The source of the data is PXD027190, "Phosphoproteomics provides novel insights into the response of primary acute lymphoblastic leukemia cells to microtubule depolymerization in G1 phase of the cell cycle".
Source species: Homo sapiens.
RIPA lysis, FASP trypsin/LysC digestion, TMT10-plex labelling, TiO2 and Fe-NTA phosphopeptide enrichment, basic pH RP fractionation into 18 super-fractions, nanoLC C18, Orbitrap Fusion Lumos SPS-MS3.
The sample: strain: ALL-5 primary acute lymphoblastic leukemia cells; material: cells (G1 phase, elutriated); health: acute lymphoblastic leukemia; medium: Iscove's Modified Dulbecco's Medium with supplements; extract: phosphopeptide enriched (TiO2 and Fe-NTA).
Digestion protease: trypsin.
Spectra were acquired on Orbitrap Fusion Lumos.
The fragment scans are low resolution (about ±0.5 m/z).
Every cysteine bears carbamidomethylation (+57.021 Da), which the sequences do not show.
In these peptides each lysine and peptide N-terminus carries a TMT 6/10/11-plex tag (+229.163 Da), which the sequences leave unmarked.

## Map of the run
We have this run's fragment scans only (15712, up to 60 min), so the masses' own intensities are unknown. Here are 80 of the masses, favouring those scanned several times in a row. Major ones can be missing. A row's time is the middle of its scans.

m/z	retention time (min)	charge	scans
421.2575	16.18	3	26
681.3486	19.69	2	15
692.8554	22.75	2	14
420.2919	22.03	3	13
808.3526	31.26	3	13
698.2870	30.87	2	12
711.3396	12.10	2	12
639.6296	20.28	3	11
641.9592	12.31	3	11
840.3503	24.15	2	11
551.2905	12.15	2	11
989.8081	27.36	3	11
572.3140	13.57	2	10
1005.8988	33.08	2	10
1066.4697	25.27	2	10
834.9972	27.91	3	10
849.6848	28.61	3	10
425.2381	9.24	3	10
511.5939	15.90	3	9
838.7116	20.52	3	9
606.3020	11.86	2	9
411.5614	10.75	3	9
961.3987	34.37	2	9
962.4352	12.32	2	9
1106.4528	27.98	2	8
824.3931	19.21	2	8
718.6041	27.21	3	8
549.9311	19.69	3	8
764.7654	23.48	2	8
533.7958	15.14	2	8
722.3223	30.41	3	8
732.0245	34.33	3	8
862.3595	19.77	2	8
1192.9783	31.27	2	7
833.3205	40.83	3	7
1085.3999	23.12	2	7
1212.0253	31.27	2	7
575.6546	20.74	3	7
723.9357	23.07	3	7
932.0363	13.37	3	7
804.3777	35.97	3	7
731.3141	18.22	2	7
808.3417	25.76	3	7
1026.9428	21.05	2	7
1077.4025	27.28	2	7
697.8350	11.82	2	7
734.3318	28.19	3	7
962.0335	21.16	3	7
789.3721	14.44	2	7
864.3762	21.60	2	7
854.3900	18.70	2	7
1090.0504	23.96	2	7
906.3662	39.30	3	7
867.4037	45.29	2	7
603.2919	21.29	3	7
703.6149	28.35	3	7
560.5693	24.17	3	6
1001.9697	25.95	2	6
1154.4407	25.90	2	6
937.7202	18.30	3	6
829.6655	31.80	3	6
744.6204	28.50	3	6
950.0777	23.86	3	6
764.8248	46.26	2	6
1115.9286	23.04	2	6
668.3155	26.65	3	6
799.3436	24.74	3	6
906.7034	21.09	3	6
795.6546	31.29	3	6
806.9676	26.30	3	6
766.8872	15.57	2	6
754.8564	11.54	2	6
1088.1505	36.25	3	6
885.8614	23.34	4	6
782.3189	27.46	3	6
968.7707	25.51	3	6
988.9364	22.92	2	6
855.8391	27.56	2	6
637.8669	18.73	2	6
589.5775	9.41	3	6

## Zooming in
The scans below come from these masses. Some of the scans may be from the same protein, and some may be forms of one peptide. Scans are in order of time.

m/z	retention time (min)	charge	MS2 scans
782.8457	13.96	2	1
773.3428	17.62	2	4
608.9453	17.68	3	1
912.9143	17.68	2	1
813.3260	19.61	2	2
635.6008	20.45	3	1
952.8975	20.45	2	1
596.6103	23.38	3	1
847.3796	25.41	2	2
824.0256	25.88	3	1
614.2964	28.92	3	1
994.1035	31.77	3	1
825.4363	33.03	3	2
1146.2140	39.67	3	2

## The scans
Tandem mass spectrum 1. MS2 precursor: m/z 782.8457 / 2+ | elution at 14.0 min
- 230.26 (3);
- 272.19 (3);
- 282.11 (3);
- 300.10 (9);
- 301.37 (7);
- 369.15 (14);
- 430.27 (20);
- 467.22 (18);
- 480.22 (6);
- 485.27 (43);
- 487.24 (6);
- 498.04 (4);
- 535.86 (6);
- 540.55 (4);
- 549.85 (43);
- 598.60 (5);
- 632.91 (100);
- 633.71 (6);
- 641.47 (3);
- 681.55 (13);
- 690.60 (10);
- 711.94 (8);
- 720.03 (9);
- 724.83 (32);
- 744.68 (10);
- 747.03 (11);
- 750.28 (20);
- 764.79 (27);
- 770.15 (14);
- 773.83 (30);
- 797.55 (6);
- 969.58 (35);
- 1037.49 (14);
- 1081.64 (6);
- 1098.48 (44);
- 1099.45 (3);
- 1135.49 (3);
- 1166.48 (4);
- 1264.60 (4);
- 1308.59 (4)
Call: AEGPGRGDEPSPS(ph)
Estimated confidence: fairly high, 85%
Could also be: AEGPGRGDEPS(ph)PS, very low, 10%
These differ only in where the modification sits.
Fragment assignments, assuming the first:
y(4): 467.22
y(11): 1135.49
y(12)++: 632.91
b(1): 301.37
b(2): 430.27
b(3): 487.24
b(5): 641.47
b(6): 797.55
b(8): 969.58
b(8)++: 485.27
b(9): 1098.48
b(9)++: 549.85
b(12)++: 690.60
y(3)-H3PO4: 272.19
y(4)-H3PO4: 369.15
y(5)-H3PO4: 498.04
y(7)-H2O: 750.28
y(11)-H3PO4: 1037.49
y(12)-H3PO4: 1166.48
b(9)-NH3: 1081.64
b(12)-H2O++: 681.55
p-H2O++: 773.83
b(9) isotope: 1099.45

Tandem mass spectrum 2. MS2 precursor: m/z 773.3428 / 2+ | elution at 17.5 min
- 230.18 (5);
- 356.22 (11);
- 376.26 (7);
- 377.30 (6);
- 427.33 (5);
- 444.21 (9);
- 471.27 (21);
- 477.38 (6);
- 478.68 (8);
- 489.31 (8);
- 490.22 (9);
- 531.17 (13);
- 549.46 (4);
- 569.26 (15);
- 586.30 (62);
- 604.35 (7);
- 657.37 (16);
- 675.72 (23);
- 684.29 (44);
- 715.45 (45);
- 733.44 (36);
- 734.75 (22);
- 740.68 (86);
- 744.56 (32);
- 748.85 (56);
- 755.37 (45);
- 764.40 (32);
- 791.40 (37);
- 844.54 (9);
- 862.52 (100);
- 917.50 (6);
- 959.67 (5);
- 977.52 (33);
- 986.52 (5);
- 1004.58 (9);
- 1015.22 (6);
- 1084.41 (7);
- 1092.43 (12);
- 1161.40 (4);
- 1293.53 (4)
Call: GS(ph)DDAPYSPTAR
Estimated confidence: high, 99%
Fragment assignments:
y(4): 444.21
y(5): 531.17
y(7): 791.40
y(8): 862.52
y(9): 977.52
y(9)++: 489.31
y(10): 1092.43
b(3): 569.26
b(4): 684.29
b(5): 755.37
y(4)-NH3: 427.33
y(8)-H2O: 844.54
b(2)-H3PO4: 356.22
b(3)-H3PO4: 471.27
b(4)-H3PO4: 586.30
b(5)-H3PO4: 657.37
b(7)-H3PO4: 917.50
b(8)-H3PO4: 1004.58
b(8)-H2O: 1084.41
p-H2O++: 764.40

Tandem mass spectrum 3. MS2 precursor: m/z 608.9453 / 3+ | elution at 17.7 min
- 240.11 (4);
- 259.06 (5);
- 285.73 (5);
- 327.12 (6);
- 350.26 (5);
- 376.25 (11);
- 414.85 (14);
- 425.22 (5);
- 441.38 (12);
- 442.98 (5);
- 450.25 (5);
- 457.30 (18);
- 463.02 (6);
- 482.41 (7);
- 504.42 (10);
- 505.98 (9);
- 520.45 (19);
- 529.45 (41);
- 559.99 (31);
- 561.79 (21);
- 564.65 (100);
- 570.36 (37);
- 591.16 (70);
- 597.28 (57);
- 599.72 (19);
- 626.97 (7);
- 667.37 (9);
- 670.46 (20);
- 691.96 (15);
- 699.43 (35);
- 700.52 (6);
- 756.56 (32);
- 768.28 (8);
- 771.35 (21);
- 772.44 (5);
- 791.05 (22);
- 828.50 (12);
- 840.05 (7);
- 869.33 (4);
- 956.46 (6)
Call: QVIEEQTTSHES(ph)Q
Estimated confidence: high, 98%
Fragment assignments:
y(5): 667.37
y(6): 768.28
y(7): 869.33
b(2): 457.30
b(3): 570.36
b(4): 699.43
b(4)++: 350.26
b(5): 828.50
b(5)++: 414.85
b(6): 956.46
b(7)++: 529.45
b(10)++: 691.96
b(11)++: 756.56
b(12)++: 840.05
y(3)-H2O: 425.22
y(7)-H3PO4: 771.35
y(8)-H3PO4++: 450.25
b(7)-H2O++: 520.45
b(12)-H3PO4++: 791.05
b(4) isotope: 700.52
y(7)-H3PO4 isotope: 772.44

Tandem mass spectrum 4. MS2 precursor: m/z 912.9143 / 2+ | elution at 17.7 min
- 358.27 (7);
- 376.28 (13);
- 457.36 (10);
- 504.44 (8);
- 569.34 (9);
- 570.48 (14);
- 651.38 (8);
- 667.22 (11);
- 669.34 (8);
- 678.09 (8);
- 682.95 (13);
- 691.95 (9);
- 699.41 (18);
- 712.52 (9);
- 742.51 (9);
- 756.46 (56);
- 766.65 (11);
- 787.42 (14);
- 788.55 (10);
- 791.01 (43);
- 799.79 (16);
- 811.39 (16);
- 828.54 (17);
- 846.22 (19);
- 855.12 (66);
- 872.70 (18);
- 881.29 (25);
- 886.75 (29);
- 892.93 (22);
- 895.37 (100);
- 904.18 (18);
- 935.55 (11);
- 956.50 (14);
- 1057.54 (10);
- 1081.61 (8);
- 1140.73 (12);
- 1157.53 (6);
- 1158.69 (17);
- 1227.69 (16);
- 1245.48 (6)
Same neutral mass as scan 3, in a different charge state and at about the same time. The peaks in common include scan 3's b(2), b(3), b(4), b(5), b(6), b(10)++, b(11)++ and y(5).
Call: QVIEEQTTSHES(ph)Q
Estimated confidence: high, 98%
Fragment assignments:
y(5): 667.22
b(1): 358.27
b(2): 457.36
b(3): 570.48
b(4): 699.41
b(5): 828.54
b(6): 956.50
b(7): 1057.54
b(8): 1158.69
b(10)++: 691.95
b(11)++: 756.46
y(5)-H3PO4: 569.34
y(10)-H3PO4: 1157.53
b(5)-NH3: 811.39
b(8)-H2O: 1140.73
b(9)-H2O: 1227.69
b(12)-H3PO4++: 791.01
p-H2O++: 904.18

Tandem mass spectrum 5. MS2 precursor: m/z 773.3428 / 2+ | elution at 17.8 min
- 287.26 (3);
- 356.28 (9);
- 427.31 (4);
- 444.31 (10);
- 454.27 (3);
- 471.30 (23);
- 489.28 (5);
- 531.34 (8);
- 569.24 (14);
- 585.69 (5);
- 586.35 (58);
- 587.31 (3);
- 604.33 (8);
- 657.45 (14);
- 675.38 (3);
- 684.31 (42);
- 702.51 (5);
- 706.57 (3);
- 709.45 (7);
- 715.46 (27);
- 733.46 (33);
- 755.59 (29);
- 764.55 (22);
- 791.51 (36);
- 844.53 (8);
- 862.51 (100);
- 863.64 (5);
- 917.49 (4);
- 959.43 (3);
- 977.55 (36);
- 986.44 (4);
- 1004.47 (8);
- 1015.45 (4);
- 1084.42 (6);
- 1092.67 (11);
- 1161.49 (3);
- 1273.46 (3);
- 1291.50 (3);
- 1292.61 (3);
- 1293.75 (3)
The same precursor as scan 2 and at about the same time. The peaks in common include scan 2's b(4), y(4), y(5), y(7), y(8), y(9), y(9)++ and y(10).
Call: GS(ph)DDAPYSPTAR
Estimated confidence: high, 99%
Fragment assignments:
y(4): 444.31
y(5): 531.34
y(7): 791.51
y(8): 862.51
y(9): 977.55
y(9)++: 489.28
y(10): 1092.67
b(1): 287.26
b(2): 454.27
b(3): 569.24
b(4): 684.31
b(7): 1015.45
y(4)-NH3: 427.31
y(8)-H2O: 844.53
y(9)-H2O: 959.43
y(11)-H3PO4: 1161.49
b(2)-H3PO4: 356.28
b(3)-H3PO4: 471.30
b(4)-H3PO4: 586.35
b(5)-H3PO4: 657.45
b(7)-H3PO4: 917.49
b(8)-H3PO4: 1004.47
b(8)-H2O: 1084.42
p-H2O++: 764.55
b(4)-H3PO4 isotope: 587.31
y(8) isotope: 863.64

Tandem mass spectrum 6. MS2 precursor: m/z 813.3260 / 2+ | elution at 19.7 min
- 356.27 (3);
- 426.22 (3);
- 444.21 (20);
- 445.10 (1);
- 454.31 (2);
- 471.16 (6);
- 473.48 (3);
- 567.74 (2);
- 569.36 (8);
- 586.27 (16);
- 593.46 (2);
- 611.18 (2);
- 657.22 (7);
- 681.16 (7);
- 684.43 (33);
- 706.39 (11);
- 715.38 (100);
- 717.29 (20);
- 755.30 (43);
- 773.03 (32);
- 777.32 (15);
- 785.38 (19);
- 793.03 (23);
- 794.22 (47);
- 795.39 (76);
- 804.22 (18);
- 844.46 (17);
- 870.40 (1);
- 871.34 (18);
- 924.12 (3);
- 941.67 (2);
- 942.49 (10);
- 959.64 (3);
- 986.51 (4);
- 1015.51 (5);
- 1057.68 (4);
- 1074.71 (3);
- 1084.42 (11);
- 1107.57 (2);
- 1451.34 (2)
Relative to scan 2, the neutral mass is about 79.97 Da heavier. Recurring here: scan 2's b(3), b(4), b(5) and y(4). Moved by the same mass: scan 2's y(5) to 611.18, y(7) to 871.34, y(8) to 942.49, y(9) to 1057.68.
Call: GS(ph)DDAPYS(ph)PTAR
Estimated confidence: high, 99%
Fragment assignments:
y(4): 444.21
y(5): 611.18
y(7): 871.34
y(8): 942.49
y(9): 1057.68
b(2): 454.31
b(3): 569.36
b(4): 684.43
b(5): 755.30
b(7): 1015.51
y(5)-H2O: 593.46
y(8)-H3PO4: 844.46
y(9)-H3PO4: 959.64
y(10)-H3PO4: 1074.71
b(2)-H3PO4: 356.27
b(3)-H3PO4: 471.16
b(4)-H3PO4: 586.27
b(5)-H3PO4: 657.22
b(8)-H3PO4: 1084.42
p-H2O++: 804.22
y(4) isotope: 445.10

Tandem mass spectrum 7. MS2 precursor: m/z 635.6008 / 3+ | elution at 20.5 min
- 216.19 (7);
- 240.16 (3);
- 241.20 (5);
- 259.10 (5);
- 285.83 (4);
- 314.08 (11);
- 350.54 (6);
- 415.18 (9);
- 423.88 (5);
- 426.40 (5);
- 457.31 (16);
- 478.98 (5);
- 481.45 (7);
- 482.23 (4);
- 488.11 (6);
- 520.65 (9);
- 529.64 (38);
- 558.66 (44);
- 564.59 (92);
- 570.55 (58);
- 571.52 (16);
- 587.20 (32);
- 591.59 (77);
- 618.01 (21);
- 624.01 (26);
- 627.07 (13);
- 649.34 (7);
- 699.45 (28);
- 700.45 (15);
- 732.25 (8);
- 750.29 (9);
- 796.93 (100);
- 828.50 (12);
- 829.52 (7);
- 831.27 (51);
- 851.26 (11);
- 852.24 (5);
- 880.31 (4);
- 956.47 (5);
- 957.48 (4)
Relative to scan 3, this peptide measures about 79.97 Da heavier. Recurring here: that scan's b(2), b(4), b(5), b(6) and b(7)++.
Call: QVIEEQTTS(ph)HES(ph)Q
Estimated confidence: medium, 70%
Could also be: QVIEEQTT(ph)SHES(ph)Q, very low, 15%; QVIEEQT(ph)TSHES(ph)Q, very low, 10%
These differ only in where the modification sits.
Fragment assignments, assuming the first:
y(2): 314.08
b(2): 457.31
b(4): 699.45
b(5): 828.50
b(6): 956.47
b(6)++: 478.98
b(7)++: 529.64
y(2)-H3PO4: 216.19
y(5)-H3PO4: 649.34
y(6)-H3PO4: 750.29
y(7)-H3PO4: 851.26
y(7)-H3PO4++: 426.40
b(3) or b(8)-H2O++: 570.55
b(4) isotope: 700.45
b(5) isotope: 829.52
y(7)-H3PO4 isotope: 852.24
b(6) isotope: 957.48

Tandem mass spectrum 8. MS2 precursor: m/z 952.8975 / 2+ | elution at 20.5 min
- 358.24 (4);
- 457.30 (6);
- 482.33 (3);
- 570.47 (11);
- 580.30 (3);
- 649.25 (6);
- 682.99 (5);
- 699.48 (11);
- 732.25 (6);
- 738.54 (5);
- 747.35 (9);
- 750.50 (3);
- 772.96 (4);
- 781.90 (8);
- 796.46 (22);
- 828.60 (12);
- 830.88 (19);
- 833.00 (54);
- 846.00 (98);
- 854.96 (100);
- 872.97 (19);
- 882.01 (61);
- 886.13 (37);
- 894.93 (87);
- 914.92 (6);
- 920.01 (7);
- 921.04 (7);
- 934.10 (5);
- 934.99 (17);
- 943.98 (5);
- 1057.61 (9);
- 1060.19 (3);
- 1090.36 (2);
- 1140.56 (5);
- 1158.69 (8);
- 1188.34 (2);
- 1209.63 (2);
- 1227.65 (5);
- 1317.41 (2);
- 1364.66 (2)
Compared with scan 3, this peptide measures about 79.97 Da heavier. The peaks in common include scan 3's b(2), b(3), b(4) and b(5). Shifted by that mass, divided by the ion's charge: scan 3's b(11)++ to 796.46.
Call: QVIEEQTTS(ph)HES(ph)Q
Estimated confidence: medium, 75%
Could also be: QVIEEQTT(ph)SHES(ph)Q, very low, 20%
These differ only in where the modification sits.
Fragment assignments, assuming the first:
y(4): 580.30
b(1): 358.24
b(2): 457.30
b(3): 570.47
b(4): 699.48
b(5): 828.60
b(7): 1057.61
b(8): 1158.69
b(11)++: 796.46
y(4)-H3PO4: 482.33
y(5)-H3PO4: 649.25
y(6)-H3PO4: 750.50
y(9)-H2O: 1188.34
y(10)-H2O: 1317.41
b(8)-H2O: 1140.56
b(9)-H3PO4: 1227.65
b(10)-H3PO4: 1364.66
b(10)-H3PO4++: 682.99
b(12)-H3PO4++: 830.88
y(5) or b(11)-H3PO4++: 747.35
p-H2O++: 943.98

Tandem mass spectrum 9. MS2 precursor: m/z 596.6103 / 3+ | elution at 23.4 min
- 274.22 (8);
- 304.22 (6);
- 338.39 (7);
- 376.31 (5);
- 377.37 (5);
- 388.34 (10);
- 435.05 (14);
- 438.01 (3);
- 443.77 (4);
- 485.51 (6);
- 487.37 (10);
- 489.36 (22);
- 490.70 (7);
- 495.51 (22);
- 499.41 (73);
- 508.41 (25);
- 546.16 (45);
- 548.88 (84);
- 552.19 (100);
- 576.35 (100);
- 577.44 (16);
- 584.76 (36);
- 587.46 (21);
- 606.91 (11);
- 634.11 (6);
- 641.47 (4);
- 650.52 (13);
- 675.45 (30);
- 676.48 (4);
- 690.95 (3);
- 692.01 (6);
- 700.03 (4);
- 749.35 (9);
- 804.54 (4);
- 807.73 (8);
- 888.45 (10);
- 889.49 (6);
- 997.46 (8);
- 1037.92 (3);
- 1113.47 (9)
Call: AWS(ph)SQDEVSTNVR
Estimated confidence: low, 55%
Could also be: AWSS(ph)QDEVSTNVR, low, 45%
These differ only in where the modification sits.
Fragment assignments, assuming the first:
y(2): 274.22
y(3): 388.34
y(4): 489.36
y(5): 576.35
y(6): 675.45
y(6)++: 338.39
y(7): 804.54
b(2): 487.37
b(7): 1113.47
b(8)++: 606.91
b(9)++: 650.52
b(6)-H3PO4++: 443.77
b(7)-H3PO4++: 508.41
b(9)-H2O++: 641.47
b(10)-H2O++: 692.01
y(5) isotope: 577.44
y(6) isotope: 676.48

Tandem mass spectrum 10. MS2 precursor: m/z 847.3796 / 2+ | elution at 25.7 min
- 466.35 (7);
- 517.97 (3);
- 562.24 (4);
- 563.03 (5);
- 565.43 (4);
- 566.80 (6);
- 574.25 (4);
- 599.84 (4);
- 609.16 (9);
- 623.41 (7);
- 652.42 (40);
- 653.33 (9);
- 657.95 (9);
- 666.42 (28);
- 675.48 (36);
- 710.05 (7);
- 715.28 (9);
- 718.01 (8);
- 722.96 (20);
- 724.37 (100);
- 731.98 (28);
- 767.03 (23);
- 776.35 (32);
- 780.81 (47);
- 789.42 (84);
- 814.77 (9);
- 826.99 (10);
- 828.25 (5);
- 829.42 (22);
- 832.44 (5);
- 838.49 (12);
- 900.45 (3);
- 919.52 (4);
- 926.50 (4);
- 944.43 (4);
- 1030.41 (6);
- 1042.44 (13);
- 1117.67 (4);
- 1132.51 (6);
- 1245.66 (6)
Call: VHGEPTS(ph)DLSDID
Estimated confidence: low, 60%
Could also be: VHGEPT(ph)SDLSDID, low, 40%
These differ only in where the modification sits.
Fragment assignments, assuming the first:
y(5): 562.24
y(9): 1042.44
b(2): 466.35
b(4): 652.42
b(8): 1132.51
b(9): 1245.66
b(11)++: 724.37
b(12)++: 780.81
y(9)-H3PO4: 944.43
b(6)-H2O: 832.44
b(7)-H3PO4: 919.52
b(8)-H3PO4++: 517.97
b(9)-H3PO4++: 574.25
b(10)-H2O++: 657.95
b(11)-H3PO4++: 675.48
b(12)-H3PO4++: 731.98
p-H2O++: 838.49
b(4) isotope: 653.33

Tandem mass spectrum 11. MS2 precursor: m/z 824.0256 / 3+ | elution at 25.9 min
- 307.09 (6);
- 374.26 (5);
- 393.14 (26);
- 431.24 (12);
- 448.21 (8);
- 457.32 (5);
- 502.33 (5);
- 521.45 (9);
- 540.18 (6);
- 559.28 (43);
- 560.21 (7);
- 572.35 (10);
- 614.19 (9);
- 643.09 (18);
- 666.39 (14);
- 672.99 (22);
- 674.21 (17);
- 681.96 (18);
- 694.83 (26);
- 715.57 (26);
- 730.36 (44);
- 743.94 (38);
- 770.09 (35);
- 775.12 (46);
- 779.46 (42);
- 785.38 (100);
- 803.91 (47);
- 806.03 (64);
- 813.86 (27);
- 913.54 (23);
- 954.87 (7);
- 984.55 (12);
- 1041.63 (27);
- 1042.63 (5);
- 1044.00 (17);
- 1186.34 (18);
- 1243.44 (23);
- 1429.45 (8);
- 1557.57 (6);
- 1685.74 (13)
Call: SGNWES(ph)SEGWGAQPEGAGAQR
Estimated confidence: medium, 70%
Could also be: SGNWESS(ph)EGWGAQPEGAGAQR, very low, 25%; S(ph)GNWESSEGWGAQPEGAGAQR, very low, 5%
These differ only in where the modification sits.
Fragment assignments, assuming the first:
y(4): 431.24
y(5): 502.33
y(6): 559.28
y(8): 785.38
y(8)++: 393.14
y(9): 913.54
y(9)++: 457.32
y(10): 984.55
y(11): 1041.63
y(11)++: 521.45
y(12)++: 614.19
y(13)++: 643.09
b(8): 1186.34
b(9): 1243.44
b(10): 1429.45
b(10)++: 715.57
b(11)++: 743.94
b(12): 1557.57
b(12)++: 779.46
b(13): 1685.74
y(9)-H2O++: 448.21
b(10)-H3PO4++: 666.39
b(11)-H3PO4++: 694.83
b(12)-H3PO4++: 730.36
y(6) isotope: 560.21
y(11) isotope: 1042.63

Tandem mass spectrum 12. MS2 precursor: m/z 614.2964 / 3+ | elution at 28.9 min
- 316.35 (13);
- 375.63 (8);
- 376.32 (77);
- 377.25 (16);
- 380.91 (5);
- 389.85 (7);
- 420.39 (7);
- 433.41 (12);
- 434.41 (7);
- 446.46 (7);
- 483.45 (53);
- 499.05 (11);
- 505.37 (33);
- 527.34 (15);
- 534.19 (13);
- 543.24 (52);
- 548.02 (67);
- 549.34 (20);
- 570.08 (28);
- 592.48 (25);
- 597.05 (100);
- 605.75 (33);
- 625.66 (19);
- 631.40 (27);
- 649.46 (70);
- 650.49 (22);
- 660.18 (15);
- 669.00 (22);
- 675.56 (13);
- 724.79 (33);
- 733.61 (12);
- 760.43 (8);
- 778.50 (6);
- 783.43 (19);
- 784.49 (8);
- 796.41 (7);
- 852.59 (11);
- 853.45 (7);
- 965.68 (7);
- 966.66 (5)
Call: SSS(ph)VLS(ph)LEGSEK
Estimated confidence: very low, 30%
Could also be: SS(ph)SVLS(ph)LEGSEK, very low, 25%; S(ph)SSVLS(ph)LEGSEK, very low, 20%; SS(ph)S(ph)VLSLEGSEK, very low, 5%; other, very low, 20%
These differ only in where the modification sits.
Fragment assignments, assuming the first:
y(1): 376.32
y(2): 505.37
y(3): 592.48
y(4): 649.46
y(5): 778.50
y(5)++: 389.85
y(6)++: 446.46
b(5): 783.43
b(8)++: 597.05
b(9)++: 625.66
b(10)++: 669.00
b(11)++: 733.61
y(4)-H2O: 631.40
y(5)-H2O: 760.43
b(7)-H3PO4: 965.68
b(7)-H3PO4++: 483.45
b(8)-H3PO4++: 548.02
a(3): 543.24
y(1) isotope: 377.25
y(4) isotope: 650.49
b(5) isotope: 784.49
b(7)-H3PO4 isotope: 966.66

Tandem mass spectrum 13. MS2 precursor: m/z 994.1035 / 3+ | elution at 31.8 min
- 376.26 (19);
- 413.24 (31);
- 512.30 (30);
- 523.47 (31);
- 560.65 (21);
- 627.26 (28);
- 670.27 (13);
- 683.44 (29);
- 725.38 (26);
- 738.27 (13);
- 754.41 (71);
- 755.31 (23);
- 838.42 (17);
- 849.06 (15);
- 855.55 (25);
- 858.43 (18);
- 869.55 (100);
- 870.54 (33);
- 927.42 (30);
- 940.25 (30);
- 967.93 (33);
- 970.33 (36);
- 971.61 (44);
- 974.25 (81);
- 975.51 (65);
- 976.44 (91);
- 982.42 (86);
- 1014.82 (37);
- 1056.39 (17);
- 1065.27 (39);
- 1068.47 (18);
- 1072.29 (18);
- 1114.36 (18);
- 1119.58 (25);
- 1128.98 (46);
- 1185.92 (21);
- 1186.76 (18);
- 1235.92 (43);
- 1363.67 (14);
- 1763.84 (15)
Call: NS(ph)VDLDDYEEEQDHLDACFK
Estimated confidence: high, 99%
Fragment assignments:
y(1): 376.26
y(2): 523.47
y(3): 683.44
y(4): 754.41
y(5): 869.55
y(6): 982.42
y(7): 1119.58
y(7)++: 560.65
y(14)++: 1014.82
y(15)++: 1072.29
y(16)++: 1128.98
y(17)++: 1185.92
y(18)++: 1235.92
b(4): 725.38
b(5): 838.42
b(7): 1068.47
b(15)++: 1056.39
b(16)++: 1114.36
b(2)-H3PO4: 413.24
b(3)-H3PO4: 512.30
b(4)-H3PO4: 627.26
b(6)-H3PO4: 855.55
b(13)-H3PO4: 1763.84
b(16)-H3PO4++: 1065.27
y(4) isotope: 755.31
y(5) isotope: 870.54

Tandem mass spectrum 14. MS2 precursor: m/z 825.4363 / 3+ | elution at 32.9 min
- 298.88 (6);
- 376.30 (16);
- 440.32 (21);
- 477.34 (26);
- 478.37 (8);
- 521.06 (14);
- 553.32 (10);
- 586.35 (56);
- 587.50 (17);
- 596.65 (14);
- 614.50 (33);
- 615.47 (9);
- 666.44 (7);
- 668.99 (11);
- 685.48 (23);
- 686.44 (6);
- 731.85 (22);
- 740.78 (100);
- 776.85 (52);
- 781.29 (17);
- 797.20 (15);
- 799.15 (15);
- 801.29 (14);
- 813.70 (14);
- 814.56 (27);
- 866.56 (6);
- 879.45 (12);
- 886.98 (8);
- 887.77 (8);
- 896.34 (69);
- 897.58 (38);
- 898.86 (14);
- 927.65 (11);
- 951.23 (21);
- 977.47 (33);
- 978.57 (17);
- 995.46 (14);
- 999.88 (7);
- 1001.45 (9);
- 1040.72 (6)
Call: ESAS(ph)PTIPNLDLLEAHTK
Estimated confidence: medium, 65%
Could also be: ES(ph)ASPTIPNLDLLEAHTK, very low, 30%
These differ only in where the modification sits.
Fragment assignments, assuming the first:
y(1): 376.30
y(2): 477.34
y(3): 614.50
y(4): 685.48
y(5): 814.56
y(6): 927.65
y(7): 1040.72
y(7)++: 521.06
y(11)++: 740.78
y(12)++: 797.20
y(14)++: 896.34
b(5): 781.29
b(7): 995.46
b(16)++: 999.88
b(4)-H3PO4: 586.35
b(7)-H2O: 977.47
b(11)-H3PO4++: 668.99
y(2) isotope: 478.37
b(4)-H3PO4 isotope: 587.50
y(3) isotope: 615.47
y(4) isotope: 686.44
b(7)-H2O isotope: 978.57

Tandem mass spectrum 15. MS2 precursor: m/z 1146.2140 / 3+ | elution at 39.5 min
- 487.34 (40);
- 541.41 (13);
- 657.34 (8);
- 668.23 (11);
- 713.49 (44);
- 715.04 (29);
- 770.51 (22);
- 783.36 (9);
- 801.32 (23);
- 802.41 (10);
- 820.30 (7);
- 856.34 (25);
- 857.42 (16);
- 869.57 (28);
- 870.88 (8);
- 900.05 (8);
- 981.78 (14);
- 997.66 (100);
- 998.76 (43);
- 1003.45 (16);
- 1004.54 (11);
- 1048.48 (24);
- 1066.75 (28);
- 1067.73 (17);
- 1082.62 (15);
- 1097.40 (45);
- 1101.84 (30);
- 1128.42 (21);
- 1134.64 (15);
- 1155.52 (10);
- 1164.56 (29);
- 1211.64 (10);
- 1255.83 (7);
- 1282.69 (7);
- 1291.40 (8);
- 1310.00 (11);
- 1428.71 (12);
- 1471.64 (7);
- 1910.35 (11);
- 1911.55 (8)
Call: VVLGDGVQLPPGDYS(ph)TTPGGTLFSTT(ph)PGGTR
Estimated confidence: very low, 25%
Could also be: VVLGDGVQLPPGDYSTT(ph)PGGTLFSTT(ph)PGGTR, very low, 20%; VVLGDGVQLPPGDY(ph)STTPGGTLFSTT(ph)PGGTR, very low, 15%; VVLGDGVQLPPGDYS(ph)TTPGGTLFS(ph)TTPGGTR, very low, 5%; other, very low, 35%
These differ only in where the modification sits.
Fragment assignments, assuming the first:
y(5): 487.34
y(6): 668.23
y(8): 856.34
y(9): 1003.45
y(14): 1428.71
y(14)++: 715.04
b(3): 541.41
b(5): 713.49
b(6): 770.51
b(7): 869.57
b(8): 997.66
b(23)++: 1291.40
y(13)-H2O++: 657.34
y(23)-H2O++: 1211.64
b(20)-H2O++: 1101.84
y(21)-H3PO4++ or y(20)++: 1066.75
y(8) isotope: 857.42
b(8) isotope: 998.76

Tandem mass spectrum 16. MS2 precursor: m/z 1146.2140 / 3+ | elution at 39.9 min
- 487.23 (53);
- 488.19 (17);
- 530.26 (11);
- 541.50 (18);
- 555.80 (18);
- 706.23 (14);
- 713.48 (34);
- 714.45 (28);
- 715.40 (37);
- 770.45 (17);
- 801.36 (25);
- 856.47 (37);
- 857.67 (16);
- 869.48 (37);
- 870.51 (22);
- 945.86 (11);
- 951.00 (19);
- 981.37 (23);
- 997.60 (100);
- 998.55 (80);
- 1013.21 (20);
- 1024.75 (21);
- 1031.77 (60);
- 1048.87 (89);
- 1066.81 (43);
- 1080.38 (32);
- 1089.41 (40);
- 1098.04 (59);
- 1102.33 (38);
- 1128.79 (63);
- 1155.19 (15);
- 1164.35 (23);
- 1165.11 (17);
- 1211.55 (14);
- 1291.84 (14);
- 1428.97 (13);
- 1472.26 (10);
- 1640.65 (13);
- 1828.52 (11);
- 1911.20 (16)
Call: VVLGDGVQLPPGDYSTT(ph)PGGTLFSTT(ph)PGGTR
Estimated confidence: very low, 20%
Could also be: VVLGDGVQLPPGDYS(ph)TTPGGTLFSTT(ph)PGGTR, very low, 20%; VVLGDGVQLPPGDYSTT(ph)PGGTLFS(ph)TTPGGTR, very low, 10%; VVLGDGVQLPPGDYS(ph)TTPGGTLFS(ph)TTPGGTR, very low, 10%; other, low, 40%
These differ only in where the modification sits.
Fragment assignments, assuming the first:
y(5): 487.23
y(8): 856.47
y(18)++: 981.37
y(22)++: 1164.35
b(3): 541.50
b(5): 713.48
b(6): 770.45
b(7): 869.48
b(8): 997.60
b(9)++: 555.80
y(22)-H2O++: 1155.19
y(23)-H2O++: 1211.55
y(20)++ or y(21)-H3PO4++: 1066.81
y(5) isotope: 488.19
b(7) isotope: 870.51
b(8) isotope: 998.55

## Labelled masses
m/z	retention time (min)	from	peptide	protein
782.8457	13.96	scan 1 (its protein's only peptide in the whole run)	AEGPGRGDEPSPS(ph) (site uncertain)	ATAD3A (rests on one peptide)
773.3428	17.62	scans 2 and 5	GS(ph)DDAPYSPTAR	PHF2
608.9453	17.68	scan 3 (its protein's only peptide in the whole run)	QVIEEQTTSHES(ph)Q	MAPKAPK5 (rests on one peptide)
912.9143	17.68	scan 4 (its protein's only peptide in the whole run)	QVIEEQTTSHES(ph)Q	MAPKAPK5 (rests on one peptide)
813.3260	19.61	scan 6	GS(ph)DDAPYS(ph)PTAR	PHF2
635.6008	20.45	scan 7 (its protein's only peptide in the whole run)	QVIEEQTTS(ph)HES(ph)Q (site uncertain)	MAPKAPK5 (rests on one peptide)
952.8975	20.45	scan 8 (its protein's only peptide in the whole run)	QVIEEQTTS(ph)HES(ph)Q (site uncertain)	MAPKAPK5 (rests on one peptide)
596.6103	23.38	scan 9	AWS(ph)SQDEVSTNVR (site uncertain)	PLEKHG3
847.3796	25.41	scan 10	VHGEPTS(ph)DLSDID (site uncertain)	BRD1
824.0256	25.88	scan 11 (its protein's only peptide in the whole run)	SGNWES(ph)SEGWGAQPEGAGAQR (site uncertain)	SNX9 (rests on one peptide)
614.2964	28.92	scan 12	SSS(ph)VLS(ph)LEGSEK (site uncertain)	PLEKHG3
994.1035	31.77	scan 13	NS(ph)VDLDDYEEEQDHLDACFK	PHF2
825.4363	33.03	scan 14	ESAS(ph)PTIPNLDLLEAHTK (site uncertain)	PHF2
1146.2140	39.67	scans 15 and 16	VVLGDGVQLPPGDYS(ph)TTPGGTLFSTT(ph)PGGTR (only a guess)	EIF4EBP1, if the peptide is right

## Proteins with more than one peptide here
- Scans 2, 5, 6, 13 and 14: 3 peptides of Lysine-specific demethylase PHF2 (PHF2, O75151). These scans cover residues 536-553, 852-871 and 898-909 of its 1096 residues.
- Scans 9 and 12: 2 peptides of Pleckstrin homology domain-containing family G member 3 (PLEKHG3, A1L390). These scans cover residues 430-442 and 638-649 of its 1219 residues.